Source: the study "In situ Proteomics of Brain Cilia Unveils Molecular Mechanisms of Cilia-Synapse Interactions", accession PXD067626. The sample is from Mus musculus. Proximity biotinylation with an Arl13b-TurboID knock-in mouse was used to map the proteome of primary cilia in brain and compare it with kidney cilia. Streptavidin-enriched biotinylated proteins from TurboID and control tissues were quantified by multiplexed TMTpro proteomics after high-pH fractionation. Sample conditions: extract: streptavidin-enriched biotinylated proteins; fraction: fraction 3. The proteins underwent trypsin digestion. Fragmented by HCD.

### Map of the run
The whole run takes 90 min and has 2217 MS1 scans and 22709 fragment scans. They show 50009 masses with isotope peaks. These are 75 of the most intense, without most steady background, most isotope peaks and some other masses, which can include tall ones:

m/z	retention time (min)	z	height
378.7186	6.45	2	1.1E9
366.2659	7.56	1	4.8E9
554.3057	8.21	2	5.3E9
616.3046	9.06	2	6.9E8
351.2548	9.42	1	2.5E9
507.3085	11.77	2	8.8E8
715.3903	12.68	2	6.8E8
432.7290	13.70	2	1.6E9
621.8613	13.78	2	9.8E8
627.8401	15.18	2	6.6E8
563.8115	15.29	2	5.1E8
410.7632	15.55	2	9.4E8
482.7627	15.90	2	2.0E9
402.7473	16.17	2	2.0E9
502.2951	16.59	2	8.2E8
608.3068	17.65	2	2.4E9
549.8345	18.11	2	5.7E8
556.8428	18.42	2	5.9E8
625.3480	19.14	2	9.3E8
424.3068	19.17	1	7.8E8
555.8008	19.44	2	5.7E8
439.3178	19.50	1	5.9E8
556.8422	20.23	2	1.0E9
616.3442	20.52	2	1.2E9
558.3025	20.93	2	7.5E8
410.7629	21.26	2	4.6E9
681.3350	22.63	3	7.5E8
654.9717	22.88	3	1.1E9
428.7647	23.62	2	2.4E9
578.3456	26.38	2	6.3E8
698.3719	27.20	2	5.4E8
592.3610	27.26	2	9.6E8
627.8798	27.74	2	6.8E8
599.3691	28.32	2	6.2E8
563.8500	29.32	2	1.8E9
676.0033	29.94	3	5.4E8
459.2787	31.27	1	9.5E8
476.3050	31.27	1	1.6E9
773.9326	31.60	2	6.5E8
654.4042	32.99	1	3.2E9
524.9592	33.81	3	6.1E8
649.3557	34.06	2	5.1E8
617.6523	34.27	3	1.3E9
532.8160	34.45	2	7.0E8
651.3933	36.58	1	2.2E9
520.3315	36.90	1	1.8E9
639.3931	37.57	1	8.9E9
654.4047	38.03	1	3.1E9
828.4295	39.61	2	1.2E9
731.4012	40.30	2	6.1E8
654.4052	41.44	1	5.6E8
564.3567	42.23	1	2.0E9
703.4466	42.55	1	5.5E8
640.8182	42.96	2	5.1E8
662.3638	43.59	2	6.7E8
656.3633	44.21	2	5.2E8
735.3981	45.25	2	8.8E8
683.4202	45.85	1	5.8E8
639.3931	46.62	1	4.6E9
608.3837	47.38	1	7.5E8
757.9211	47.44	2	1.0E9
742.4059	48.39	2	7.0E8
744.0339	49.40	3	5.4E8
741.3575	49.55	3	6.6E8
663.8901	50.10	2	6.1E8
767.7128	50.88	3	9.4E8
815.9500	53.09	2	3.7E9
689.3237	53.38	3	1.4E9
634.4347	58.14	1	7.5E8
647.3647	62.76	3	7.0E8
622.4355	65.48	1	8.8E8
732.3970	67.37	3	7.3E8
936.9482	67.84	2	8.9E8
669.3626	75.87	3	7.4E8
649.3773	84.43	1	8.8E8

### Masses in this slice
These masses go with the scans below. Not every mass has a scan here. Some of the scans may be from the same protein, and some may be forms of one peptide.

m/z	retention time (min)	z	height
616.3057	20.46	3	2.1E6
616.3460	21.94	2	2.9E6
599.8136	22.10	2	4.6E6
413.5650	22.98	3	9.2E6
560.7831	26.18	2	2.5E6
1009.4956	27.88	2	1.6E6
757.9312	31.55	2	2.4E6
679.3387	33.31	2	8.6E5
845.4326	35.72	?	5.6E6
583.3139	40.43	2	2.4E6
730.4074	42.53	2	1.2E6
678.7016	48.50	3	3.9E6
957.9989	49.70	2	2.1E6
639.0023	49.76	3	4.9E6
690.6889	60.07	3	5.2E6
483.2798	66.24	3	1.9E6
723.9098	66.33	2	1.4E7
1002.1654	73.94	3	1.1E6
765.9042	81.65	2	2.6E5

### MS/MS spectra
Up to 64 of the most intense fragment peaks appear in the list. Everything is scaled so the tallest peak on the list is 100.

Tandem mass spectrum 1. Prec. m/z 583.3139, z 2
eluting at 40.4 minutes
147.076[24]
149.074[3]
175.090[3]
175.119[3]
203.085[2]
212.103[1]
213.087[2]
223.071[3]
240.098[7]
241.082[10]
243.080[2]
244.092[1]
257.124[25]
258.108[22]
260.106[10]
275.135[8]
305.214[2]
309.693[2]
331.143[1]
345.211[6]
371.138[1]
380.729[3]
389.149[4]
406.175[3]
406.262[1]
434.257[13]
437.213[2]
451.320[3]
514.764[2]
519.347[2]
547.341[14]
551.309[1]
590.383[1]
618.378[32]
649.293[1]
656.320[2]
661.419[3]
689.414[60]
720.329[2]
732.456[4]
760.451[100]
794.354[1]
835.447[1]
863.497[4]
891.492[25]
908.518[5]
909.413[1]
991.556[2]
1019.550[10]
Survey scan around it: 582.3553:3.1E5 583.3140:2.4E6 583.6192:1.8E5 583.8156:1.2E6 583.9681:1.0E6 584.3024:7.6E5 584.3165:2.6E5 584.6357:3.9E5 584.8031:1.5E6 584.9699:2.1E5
Assignments:
147.076 y1
275.135 y2
406.175 y3
434.257 b1
547.341 b2
618.378 b3
689.414 b4
760.451 b5
891.492 b6
1019.550 b7
257.124 y2-18
258.108 y2-17
389.149 y3-17
406.262 a1
519.347 a2
590.383 a3
661.419 a4
732.456 a5
863.497 a6
991.556 a7
175.090 internal AM-28
203.085 internal AM
260.106 internal MQ
331.143 internal AMQ
305.214 intact tag
Top hit: (tmtpro)-EIAAAMQQ (99%)

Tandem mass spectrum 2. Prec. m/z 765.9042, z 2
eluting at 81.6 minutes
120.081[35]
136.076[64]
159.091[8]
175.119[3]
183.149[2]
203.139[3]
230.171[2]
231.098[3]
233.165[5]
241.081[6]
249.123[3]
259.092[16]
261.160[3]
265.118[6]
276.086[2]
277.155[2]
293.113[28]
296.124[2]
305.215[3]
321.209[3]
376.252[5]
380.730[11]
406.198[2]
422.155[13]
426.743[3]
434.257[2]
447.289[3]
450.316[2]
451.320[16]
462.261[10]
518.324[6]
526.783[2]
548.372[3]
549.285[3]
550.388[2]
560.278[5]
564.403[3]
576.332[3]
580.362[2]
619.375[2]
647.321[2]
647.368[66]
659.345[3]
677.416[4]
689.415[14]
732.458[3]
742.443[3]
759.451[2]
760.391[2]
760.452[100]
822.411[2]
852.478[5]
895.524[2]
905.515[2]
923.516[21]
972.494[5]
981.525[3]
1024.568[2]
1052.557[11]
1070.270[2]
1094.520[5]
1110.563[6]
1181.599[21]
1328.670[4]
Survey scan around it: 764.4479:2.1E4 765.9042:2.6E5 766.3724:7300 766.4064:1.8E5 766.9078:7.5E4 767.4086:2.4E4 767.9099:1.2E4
Assignments:
203.139 y2
376.252 b1
447.289 b2
518.324 b3
647.368 b4
760.452 b5
923.516 b6
1052.557 b7
1181.599 b8
1328.670 b9
742.443 b5-18
619.375 a4
732.458 a5
895.524 a6
1024.568 a7
231.098 internal EE-28
233.165 internal FL-28
241.081 internal EE-18
259.092 internal EE
261.160 internal FL
265.118 internal YE-28
277.155 internal IY
293.113 internal YE
406.198 internal EIY
422.155 internal YEE
120.081 Imm-F
136.076 Imm-Y
305.215 intact tag
Top hit: (tmtpro)-AAAEIYEEFLA (99%)

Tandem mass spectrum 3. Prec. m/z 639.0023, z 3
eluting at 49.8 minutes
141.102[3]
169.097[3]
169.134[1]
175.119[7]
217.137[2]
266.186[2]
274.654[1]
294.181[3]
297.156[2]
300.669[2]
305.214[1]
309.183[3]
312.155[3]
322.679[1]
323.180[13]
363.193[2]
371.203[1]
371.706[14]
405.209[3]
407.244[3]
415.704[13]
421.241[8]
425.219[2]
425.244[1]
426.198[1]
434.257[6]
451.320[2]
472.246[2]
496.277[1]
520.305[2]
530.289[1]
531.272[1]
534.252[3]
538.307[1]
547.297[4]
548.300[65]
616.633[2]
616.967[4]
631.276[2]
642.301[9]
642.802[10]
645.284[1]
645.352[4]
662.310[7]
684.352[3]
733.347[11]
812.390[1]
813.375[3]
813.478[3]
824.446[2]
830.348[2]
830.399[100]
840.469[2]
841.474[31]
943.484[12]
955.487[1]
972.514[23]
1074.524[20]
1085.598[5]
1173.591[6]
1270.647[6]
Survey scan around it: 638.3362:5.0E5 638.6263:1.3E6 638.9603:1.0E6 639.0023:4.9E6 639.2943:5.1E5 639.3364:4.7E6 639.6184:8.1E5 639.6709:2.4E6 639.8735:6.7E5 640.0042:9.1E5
Assignments:
175.119 y1
405.209 y3
534.252 y4
662.310 y5
733.347 y6
830.399 y7
415.704 y7(2+)
943.484 y8
472.246 y8(2+)
1074.524 y9
1173.591 y10
1270.647 y11
684.352 y12(2+)
434.257 b1
548.300 b2
645.352 b3
841.474 b5
972.514 b6
1085.598 b7
645.284 y5-17
812.390 y7-18
813.375 y7-17
530.289 b2-18
531.272 b2-17
824.446 b5-17
955.487 b6-17
520.305 a2
813.478 a5
141.102 internal PA-28
169.097 internal PA
294.181 internal PPV
297.156 internal PAQ
425.219 internal PPVM
426.198 internal PAQE
538.307 internal PPVML
305.214 intact tag
Top hit: (tmtpro)-ENPPVMLPAQETER (99%)

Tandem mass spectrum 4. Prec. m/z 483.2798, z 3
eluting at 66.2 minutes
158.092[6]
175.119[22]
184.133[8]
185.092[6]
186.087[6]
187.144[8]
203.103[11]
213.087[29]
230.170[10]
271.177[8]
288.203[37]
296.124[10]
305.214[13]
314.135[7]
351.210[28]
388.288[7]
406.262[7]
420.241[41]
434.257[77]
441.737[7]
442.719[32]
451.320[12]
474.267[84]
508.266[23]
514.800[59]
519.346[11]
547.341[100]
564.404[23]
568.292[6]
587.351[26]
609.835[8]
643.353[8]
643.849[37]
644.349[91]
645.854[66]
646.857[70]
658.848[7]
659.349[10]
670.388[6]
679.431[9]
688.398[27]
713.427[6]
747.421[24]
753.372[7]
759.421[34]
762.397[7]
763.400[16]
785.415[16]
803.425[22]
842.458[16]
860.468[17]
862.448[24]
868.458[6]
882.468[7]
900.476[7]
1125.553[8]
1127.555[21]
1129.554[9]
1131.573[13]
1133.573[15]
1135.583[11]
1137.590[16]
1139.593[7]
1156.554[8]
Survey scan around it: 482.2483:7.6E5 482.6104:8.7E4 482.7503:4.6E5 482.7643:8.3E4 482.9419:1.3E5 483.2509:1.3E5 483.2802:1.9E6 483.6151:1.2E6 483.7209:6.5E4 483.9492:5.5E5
Assignments:
175.119 y1
288.203 y2
474.267 y4
587.351 y5
688.398 y6
803.425 y7
900.476 y8
434.257 b1
547.341 b2
759.421 b4
860.468 b5
158.092 y1-17
271.177 y2-17
670.388 y6-18
785.415 y7-18
882.468 y8-18
441.737 y8-18(2+)
842.458 b5-18
406.262 a1
519.346 a2
296.124 internal PDT-18
314.135 internal PDT
305.214 intact tag
Top hit: (tmtpro)-ELPDTLGELR selected as M+1 (90%)

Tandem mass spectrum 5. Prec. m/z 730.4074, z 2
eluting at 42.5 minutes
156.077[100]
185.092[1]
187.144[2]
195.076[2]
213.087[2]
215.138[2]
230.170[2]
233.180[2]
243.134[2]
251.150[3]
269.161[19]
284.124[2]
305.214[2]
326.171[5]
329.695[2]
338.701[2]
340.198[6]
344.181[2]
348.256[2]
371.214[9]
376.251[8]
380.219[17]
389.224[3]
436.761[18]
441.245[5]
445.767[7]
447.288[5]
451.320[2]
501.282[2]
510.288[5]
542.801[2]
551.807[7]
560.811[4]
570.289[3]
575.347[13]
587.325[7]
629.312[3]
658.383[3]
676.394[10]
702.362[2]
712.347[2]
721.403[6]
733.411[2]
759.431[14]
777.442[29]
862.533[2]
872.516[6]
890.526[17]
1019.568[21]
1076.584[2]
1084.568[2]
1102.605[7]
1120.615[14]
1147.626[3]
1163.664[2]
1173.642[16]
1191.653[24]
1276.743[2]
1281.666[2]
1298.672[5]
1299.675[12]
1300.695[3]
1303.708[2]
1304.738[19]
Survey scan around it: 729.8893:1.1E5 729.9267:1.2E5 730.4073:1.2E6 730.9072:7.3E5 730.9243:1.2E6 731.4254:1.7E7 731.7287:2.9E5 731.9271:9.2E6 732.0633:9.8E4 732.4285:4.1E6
Assignments:
156.077 y1
269.161 y2
340.198 y3
441.245 y4
570.289 y5
1084.568 y10
376.251 b1
447.288 b2
575.347 b3
676.394 b4
777.442 b5
890.526 b6
1019.568 b7
1120.615 b8
1191.653 b9
1304.738 b10
251.150 y2-18
658.383 b4-18
759.431 b5-18
872.516 b6-18
1102.605 b8-18
1173.642 b9-18
348.256 a1
862.533 a6
1163.664 a9
1276.743 a10
721.403 prec-18(2+)
187.144 internal TI-28
215.138 internal TI
243.134 internal IE
326.171 internal TIE-18
344.181 internal TIE
305.214 intact tag
Top hit: (tmtpro)-AAQTTIETAIH (99%)

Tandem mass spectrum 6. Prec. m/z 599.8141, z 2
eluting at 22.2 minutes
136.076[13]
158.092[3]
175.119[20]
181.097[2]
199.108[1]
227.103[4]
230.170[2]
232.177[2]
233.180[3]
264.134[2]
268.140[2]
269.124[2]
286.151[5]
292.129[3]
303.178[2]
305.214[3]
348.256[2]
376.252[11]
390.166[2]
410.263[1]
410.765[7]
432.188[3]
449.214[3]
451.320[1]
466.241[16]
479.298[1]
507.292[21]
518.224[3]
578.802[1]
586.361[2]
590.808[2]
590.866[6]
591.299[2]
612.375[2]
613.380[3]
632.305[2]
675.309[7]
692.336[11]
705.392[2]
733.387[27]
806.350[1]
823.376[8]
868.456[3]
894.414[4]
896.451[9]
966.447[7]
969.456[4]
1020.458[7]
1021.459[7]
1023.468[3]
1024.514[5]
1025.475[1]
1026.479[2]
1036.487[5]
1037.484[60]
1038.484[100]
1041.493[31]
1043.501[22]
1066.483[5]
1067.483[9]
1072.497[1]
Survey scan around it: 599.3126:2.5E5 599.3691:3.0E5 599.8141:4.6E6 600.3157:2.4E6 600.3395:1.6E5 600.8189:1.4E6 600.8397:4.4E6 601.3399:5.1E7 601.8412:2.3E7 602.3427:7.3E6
Assignments:
175.119 y1
303.178 y2
466.241 y3
692.336 y5
823.376 y6
376.252 b1
507.292 b2
733.387 b4
896.451 b5
1024.514 b6
158.092 y1-17
286.151 y2-17
449.214 y3-17
675.309 y5-17
806.350 y6-17
348.256 a1
479.298 a2
705.392 a4
868.456 a5
590.808 prec-18(2+)
591.299 prec-17(2+)
390.166 internal PEY
518.224 internal PEYQ
136.076 Imm-Y
305.214 intact tag
Top hit: (tmtpro)-AMPEYQR (98%)

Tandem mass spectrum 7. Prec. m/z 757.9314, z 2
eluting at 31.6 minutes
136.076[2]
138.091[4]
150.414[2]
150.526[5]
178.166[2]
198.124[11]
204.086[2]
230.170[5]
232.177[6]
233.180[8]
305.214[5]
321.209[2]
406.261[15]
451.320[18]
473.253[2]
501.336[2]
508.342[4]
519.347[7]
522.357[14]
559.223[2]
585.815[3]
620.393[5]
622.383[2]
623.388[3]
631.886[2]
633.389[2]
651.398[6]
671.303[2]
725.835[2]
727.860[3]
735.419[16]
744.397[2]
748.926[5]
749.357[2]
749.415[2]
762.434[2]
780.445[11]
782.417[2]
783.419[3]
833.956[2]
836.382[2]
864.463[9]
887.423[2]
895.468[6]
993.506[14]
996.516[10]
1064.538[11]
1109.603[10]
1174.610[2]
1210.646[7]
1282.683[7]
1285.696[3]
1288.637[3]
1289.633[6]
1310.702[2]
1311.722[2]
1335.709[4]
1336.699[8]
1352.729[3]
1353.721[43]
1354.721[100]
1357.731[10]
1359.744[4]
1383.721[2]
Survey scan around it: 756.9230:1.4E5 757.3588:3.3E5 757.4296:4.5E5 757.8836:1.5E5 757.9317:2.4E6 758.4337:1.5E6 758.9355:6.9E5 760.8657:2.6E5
Assignments:
451.320 y1
522.357 y2
651.398 y3
780.445 y4
895.468 y5
996.516 y6
1109.603 y7
406.261 b1
519.347 b2
620.393 b3
735.419 b4
864.463 b5
993.506 b6
1064.538 b7
633.389 y3-18
762.434 y4-18
501.336 b2-18
748.926 prec-18(2+)
749.415 prec-17(2+)
305.214 intact tag
Top hit: (tmtpro)-TLTDEEAK(tmtpro) (99%)

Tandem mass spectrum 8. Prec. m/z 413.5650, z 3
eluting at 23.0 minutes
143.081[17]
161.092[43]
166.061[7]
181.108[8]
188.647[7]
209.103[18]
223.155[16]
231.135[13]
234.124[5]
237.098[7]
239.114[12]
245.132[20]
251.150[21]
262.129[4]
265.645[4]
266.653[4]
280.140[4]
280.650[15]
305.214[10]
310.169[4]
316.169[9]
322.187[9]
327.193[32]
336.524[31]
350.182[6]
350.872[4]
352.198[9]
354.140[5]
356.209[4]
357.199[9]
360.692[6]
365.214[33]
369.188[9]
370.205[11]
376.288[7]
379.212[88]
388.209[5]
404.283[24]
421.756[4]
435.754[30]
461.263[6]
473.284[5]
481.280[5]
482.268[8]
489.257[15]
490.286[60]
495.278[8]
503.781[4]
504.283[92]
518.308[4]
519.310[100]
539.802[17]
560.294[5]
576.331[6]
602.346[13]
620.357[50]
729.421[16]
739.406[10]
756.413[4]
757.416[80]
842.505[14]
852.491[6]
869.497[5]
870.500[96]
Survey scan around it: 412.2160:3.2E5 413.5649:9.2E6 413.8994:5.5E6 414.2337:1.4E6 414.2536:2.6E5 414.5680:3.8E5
Assignments:
161.092 y2
369.188 y4
482.268 y5
310.169 y6(2+)
360.692 y7(2+)
404.283 b1
519.310 b2
620.357 b3
757.416 b4
379.212 b4(2+)
870.500 b5
435.754 b5(2+)
504.283 b6(2+)
539.802 b7(2+)
143.081 y2-18
602.346 b3-18
739.406 b4-18
370.205 b4-18(2+)
852.491 b5-18
495.278 b6-18(2+)
376.288 a1
729.421 a4
842.505 a5
181.108 internal HA-28
209.103 internal HA
223.155 internal HI-28
239.114 internal TH
251.150 internal HI
280.140 internal HAA
322.187 internal IHA
352.198 internal THI
354.140 internal DTH
388.209 internal HIH
489.257 internal THIH
305.214 intact tag
Top hit: (tmtpro)-VDTHIHAAA (99%)

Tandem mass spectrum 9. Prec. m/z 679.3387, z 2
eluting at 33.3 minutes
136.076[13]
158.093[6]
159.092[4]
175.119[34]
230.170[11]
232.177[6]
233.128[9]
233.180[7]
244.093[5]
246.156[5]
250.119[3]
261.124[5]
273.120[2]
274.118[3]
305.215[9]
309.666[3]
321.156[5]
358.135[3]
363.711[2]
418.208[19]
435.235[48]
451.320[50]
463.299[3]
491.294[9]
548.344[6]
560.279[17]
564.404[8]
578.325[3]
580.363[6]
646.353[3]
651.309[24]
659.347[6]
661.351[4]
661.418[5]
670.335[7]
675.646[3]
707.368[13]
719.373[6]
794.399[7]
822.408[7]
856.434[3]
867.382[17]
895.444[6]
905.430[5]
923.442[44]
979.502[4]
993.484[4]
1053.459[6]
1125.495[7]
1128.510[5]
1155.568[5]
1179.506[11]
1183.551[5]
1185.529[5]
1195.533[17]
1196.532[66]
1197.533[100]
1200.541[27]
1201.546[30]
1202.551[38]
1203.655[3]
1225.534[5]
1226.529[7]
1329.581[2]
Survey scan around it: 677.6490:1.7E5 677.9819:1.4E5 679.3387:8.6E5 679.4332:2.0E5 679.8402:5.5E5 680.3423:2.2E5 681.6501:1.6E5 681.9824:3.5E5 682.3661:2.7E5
Assignments:
175.119 y1
435.235 y3
651.309 y5
867.382 y7
491.294 b1
578.325 b2
707.368 b3
794.399 b4
923.442 b5
1183.551 b7
158.093 y1-17
321.156 y2-17
418.208 y3-17
905.430 b5-18
463.299 a1
895.444 a5
1155.568 a7
670.335 prec-18(2+)
136.076 Imm-Y
159.092 Imm-W
305.215 intact tag
Top hit: (tmtpro)-WSESEPYR (98%)

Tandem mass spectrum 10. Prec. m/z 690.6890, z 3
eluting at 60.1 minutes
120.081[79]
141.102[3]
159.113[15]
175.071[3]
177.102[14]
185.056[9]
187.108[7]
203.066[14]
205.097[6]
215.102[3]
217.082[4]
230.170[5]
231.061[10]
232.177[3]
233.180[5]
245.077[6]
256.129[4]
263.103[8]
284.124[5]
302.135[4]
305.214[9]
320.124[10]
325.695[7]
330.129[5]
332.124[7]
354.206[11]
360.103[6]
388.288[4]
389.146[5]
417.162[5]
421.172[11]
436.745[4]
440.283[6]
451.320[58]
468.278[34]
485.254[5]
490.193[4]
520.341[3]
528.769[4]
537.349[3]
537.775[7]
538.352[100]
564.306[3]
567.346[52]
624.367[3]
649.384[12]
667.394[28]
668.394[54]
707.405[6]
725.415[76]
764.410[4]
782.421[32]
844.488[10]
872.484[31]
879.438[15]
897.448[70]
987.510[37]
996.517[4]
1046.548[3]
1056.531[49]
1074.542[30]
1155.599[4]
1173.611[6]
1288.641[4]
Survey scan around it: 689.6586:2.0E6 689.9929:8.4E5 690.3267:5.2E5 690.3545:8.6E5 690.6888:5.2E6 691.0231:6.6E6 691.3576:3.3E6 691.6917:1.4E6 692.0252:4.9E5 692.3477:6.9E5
Assignments:
451.320 y1
538.352 y2
667.394 y3
782.421 y4
897.448 y5
996.517 y6
468.278 b1
567.346 b2
668.394 b3
725.415 b4
872.484 b5
987.510 b6
1074.542 b7
1173.611 b8
1288.641 b9
520.341 y2-18
649.384 y3-18
764.410 y4-18
879.438 y5-18
707.405 b4-18
1056.531 b7-18
1155.599 b8-18
440.283 a1
844.488 a5
1046.548 a7
159.113 internal SV-28
175.071 internal DS-28
177.102 internal GF-28
185.056 internal DS-18
187.108 internal SV
203.066 internal DS
205.097 internal GF
215.102 internal VD
217.082 internal ES
231.061 internal DD
245.077 internal DE
263.103 internal FD
284.124 internal DSV-18
302.135 internal DSV
320.124 internal GFD
330.129 internal VDD
360.103 internal DDE
417.162 internal DSVD
421.172 internal TGFD
120.081 Imm-F
305.214 intact tag
Top hit: (tmtpro)-YVTGFDSVDDESK(tmtpro) (99%)

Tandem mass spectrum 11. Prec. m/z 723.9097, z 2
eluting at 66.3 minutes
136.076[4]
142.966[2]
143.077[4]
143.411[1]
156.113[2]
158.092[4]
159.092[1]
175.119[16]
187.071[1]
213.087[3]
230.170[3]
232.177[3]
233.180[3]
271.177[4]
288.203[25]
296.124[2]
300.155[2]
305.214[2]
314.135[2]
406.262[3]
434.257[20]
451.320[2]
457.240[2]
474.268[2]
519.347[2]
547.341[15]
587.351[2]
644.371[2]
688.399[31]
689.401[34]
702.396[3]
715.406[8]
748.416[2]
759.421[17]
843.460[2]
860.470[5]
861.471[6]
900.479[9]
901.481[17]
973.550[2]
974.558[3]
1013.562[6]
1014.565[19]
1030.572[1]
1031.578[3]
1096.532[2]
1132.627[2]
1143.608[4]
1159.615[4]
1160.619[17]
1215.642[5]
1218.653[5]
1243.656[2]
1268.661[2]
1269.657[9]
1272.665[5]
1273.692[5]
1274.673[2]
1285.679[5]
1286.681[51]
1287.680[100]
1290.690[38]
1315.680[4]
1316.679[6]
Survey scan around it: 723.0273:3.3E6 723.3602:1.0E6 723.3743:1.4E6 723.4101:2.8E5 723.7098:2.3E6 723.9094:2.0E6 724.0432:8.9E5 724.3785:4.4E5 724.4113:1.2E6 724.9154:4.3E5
Assignments:
175.119 y1
288.203 y2
474.268 y4
587.351 y5
688.399 y6
900.479 y8
1013.562 y9
434.257 b1
547.341 b2
759.421 b4
860.470 b5
973.550 b6
1030.572 b7
1159.615 b8
158.092 y1-17
271.177 y2-17
457.240 y4-17
406.262 a1
519.347 a2
296.124 internal PDT-18
300.155 internal LGE
314.135 internal PDT
305.214 intact tag
Top hit: (tmtpro)-ELPDTLGELR (99%)

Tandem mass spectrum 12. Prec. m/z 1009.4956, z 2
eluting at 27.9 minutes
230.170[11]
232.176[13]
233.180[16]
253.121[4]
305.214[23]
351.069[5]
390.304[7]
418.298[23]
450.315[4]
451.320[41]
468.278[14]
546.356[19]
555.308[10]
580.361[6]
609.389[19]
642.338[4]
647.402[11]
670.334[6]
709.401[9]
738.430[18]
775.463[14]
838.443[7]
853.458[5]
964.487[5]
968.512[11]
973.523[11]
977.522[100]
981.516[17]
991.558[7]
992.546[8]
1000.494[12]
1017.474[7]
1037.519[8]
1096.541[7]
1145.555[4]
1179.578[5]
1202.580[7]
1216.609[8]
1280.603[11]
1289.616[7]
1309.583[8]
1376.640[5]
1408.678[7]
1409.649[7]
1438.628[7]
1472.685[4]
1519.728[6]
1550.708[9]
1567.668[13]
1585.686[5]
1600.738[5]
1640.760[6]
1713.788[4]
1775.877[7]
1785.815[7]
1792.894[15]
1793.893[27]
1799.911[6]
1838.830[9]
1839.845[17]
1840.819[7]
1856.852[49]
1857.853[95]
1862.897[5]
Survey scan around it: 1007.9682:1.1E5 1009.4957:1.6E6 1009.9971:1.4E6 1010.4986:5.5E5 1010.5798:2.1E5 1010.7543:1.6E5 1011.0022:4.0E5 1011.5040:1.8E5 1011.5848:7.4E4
Assignments:
451.320 y1
580.361 y2
709.401 y3
838.443 y4
1145.555 y7
1202.580 y8
1289.616 y9
1376.640 y10
1550.708 y12
468.278 b1
555.308 b2
642.338 b3
1017.474 b8
1309.583 b10
1438.628 b11
1567.668 b12
1000.494 prec-18(2+)
305.214 intact tag
Top hit: (tmtpro)-YSSSSGGSYEEEK(tmtpro) (99%)

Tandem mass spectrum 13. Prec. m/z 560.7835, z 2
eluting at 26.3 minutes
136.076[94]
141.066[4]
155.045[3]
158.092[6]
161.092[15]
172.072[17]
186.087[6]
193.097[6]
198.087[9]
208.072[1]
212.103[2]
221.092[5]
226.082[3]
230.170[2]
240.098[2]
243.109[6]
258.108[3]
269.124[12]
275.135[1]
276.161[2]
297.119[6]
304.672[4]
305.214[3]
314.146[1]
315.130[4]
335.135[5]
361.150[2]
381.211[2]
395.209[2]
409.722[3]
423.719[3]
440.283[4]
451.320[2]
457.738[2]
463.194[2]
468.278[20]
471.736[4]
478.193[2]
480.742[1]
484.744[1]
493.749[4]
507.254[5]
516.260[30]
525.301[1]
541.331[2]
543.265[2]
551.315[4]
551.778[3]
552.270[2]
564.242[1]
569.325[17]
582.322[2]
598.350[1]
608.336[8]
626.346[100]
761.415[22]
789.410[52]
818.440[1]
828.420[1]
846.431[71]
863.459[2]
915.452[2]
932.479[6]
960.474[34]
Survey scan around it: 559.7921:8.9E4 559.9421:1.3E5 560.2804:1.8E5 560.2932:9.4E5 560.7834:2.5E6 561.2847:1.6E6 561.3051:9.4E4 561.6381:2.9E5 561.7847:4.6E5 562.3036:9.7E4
Assignments:
161.092 y2
275.135 y3
468.278 b1
569.325 b2
626.346 b3
789.410 b4
846.431 b5
960.474 b6
258.108 y3-17
314.146 y4-18
315.130 y4-17
478.193 y5-17
551.315 b2-18
608.336 b3-18
828.420 b5-18
440.283 a1
541.331 a2
598.350 a3
761.415 a4
818.440 a5
932.479 a6
551.778 prec-18(2+)
552.270 prec-17(2+)
158.092 internal NA-28
172.072 internal GN
186.087 internal NA
193.097 internal GY-28
221.092 internal GY
243.109 internal GNA
335.135 internal YGN
136.076 Imm-Y
305.214 intact tag
Top hit: (tmtpro)-YTGYGNAA (99%)

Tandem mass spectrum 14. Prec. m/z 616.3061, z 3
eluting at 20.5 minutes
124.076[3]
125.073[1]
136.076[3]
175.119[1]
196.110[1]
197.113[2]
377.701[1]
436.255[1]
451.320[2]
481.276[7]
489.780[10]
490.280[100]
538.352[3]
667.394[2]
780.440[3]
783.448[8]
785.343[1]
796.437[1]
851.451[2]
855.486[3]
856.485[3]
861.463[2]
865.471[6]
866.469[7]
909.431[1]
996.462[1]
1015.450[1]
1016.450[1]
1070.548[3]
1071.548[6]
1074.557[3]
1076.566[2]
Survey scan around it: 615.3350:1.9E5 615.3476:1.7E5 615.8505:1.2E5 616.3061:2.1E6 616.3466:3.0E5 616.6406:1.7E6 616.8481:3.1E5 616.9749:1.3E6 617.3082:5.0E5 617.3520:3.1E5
Assignments:
175.119 y1
377.701 y6(2+)
851.451 y7
909.431 b5
996.462 b6
Top hit: (tmtpro)-ESLC(cam)DSPHQNLSR (80%)

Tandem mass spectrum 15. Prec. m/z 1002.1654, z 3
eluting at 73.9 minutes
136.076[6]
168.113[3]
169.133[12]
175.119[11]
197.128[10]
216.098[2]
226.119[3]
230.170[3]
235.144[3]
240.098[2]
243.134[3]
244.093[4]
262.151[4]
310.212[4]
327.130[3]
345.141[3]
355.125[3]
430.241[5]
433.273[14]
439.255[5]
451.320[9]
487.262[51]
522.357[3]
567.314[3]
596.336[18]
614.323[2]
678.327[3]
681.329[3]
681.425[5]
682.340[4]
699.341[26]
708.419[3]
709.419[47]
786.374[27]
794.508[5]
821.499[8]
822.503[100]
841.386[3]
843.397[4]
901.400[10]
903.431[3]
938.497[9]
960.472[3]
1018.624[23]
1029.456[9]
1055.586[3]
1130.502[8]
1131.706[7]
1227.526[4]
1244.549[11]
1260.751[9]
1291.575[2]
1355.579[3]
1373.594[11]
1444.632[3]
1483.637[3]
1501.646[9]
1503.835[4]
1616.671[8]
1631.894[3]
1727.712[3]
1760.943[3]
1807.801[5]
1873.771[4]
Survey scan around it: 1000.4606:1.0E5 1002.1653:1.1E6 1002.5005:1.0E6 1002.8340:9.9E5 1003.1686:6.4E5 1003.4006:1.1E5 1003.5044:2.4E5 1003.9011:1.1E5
Assignments:
175.119 y1
262.151 y2
430.241 y4
487.262 y5
699.341 y7
786.374 y8
901.400 y9
1029.456 y10
1130.502 y11
1244.549 y12
1373.594 y13
1444.632 y14
1501.646 y15
1616.671 y16
1873.771 y18
433.273 b1
596.336 b2
709.419 b3
822.503 b4
1018.624 b6
1131.706 b7
1260.751 b8
1503.835 b10
1631.894 b12
1760.943 b13
681.329 y7-18
1227.526 y12-17
1355.579 y13-18
1483.637 y15-18
1727.712 y17-17
681.425 a3
794.508 a4
169.133 internal PV-28
197.128 internal PV
216.098 internal NT
226.119 internal GPA
243.134 internal LE
244.093 internal QD
310.212 internal LPV
327.130 internal ENT-18
345.141 internal ENT
439.255 internal PVLE
567.314 internal PVLEQ
682.340 internal PVLEQD
136.076 Imm-Y
Top hit: (tmtpro)-QYLLPVLEQDGAENTQDSPDGPASR (99%)

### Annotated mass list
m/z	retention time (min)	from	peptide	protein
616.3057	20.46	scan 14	(tmtpro)-ESLC(cam)DSPHQNLSR (uncertain)	U2surp, if the peptide is right
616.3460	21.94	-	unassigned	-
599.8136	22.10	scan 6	(tmtpro)-AMPEYQR	Ampd3
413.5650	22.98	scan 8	(tmtpro)-VDTHIHAAA	Ampd3 (or a close relative)
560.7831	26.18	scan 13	(tmtpro)-YTGYGNAA	Ric8a (or a close relative)
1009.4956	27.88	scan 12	(tmtpro)-YSSSSGGSYEEEK(tmtpro)	Fryl
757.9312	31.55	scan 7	(tmtpro)-TLTDEEAK(tmtpro)	Fryl
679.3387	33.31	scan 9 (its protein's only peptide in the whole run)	(tmtpro)-WSESEPYR	Ubr5 (rests on one peptide)
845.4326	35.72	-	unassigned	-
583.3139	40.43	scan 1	(tmtpro)-EIAAAMQQ	Lrsam1
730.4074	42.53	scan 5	(tmtpro)-AAQTTIETAIH	Fryl
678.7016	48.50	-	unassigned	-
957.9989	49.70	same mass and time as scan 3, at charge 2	(tmtpro)-ENPPVMLPAQETER	Ric8a
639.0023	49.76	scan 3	(tmtpro)-ENPPVMLPAQETER	Ric8a
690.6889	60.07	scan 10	(tmtpro)-YVTGFDSVDDESK(tmtpro)	Ampd3
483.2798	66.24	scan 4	(tmtpro)-ELPDTLGELR selected as M+1	Lrsam1
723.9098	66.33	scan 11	(tmtpro)-ELPDTLGELR	Lrsam1
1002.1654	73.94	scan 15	(tmtpro)-QYLLPVLEQDGAENTQDSPDGPASR	Lrsam1
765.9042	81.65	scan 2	(tmtpro)-AAAEIYEEFLA	U2surp

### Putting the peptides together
- Scans 1, 4, 11 and 15: 3 peptides of E3 ubiquitin-protein ligase LRSAM1 (Lrsam1, Q80ZI6). These scans cover residues 141-150, 217-241 and 384-391 of its 727 residues.
- Scans 3 and 13: 2 peptides of Chaperone Ric-8A (Ric8a, Q3TIR3). These scans cover residues 206-219 and 409-416 of its 530 residues. 1 of the peptides could also come from a close relative.
- Scans 5, 7 and 12: 3 peptides of FRY like transcription coactivator (Fryl, F8VQ05). These scans cover residues 493-500, 1533-1545 and 2890-2900 of its 3007 residues.
- Scans 6, 8 and 10: 3 peptides of AMP deaminase 3 (Ampd3, O08739). These scans cover residues 126-132, 313-321 and 518-530 of its 766 residues. 1 of the peptides could also come from a close relative.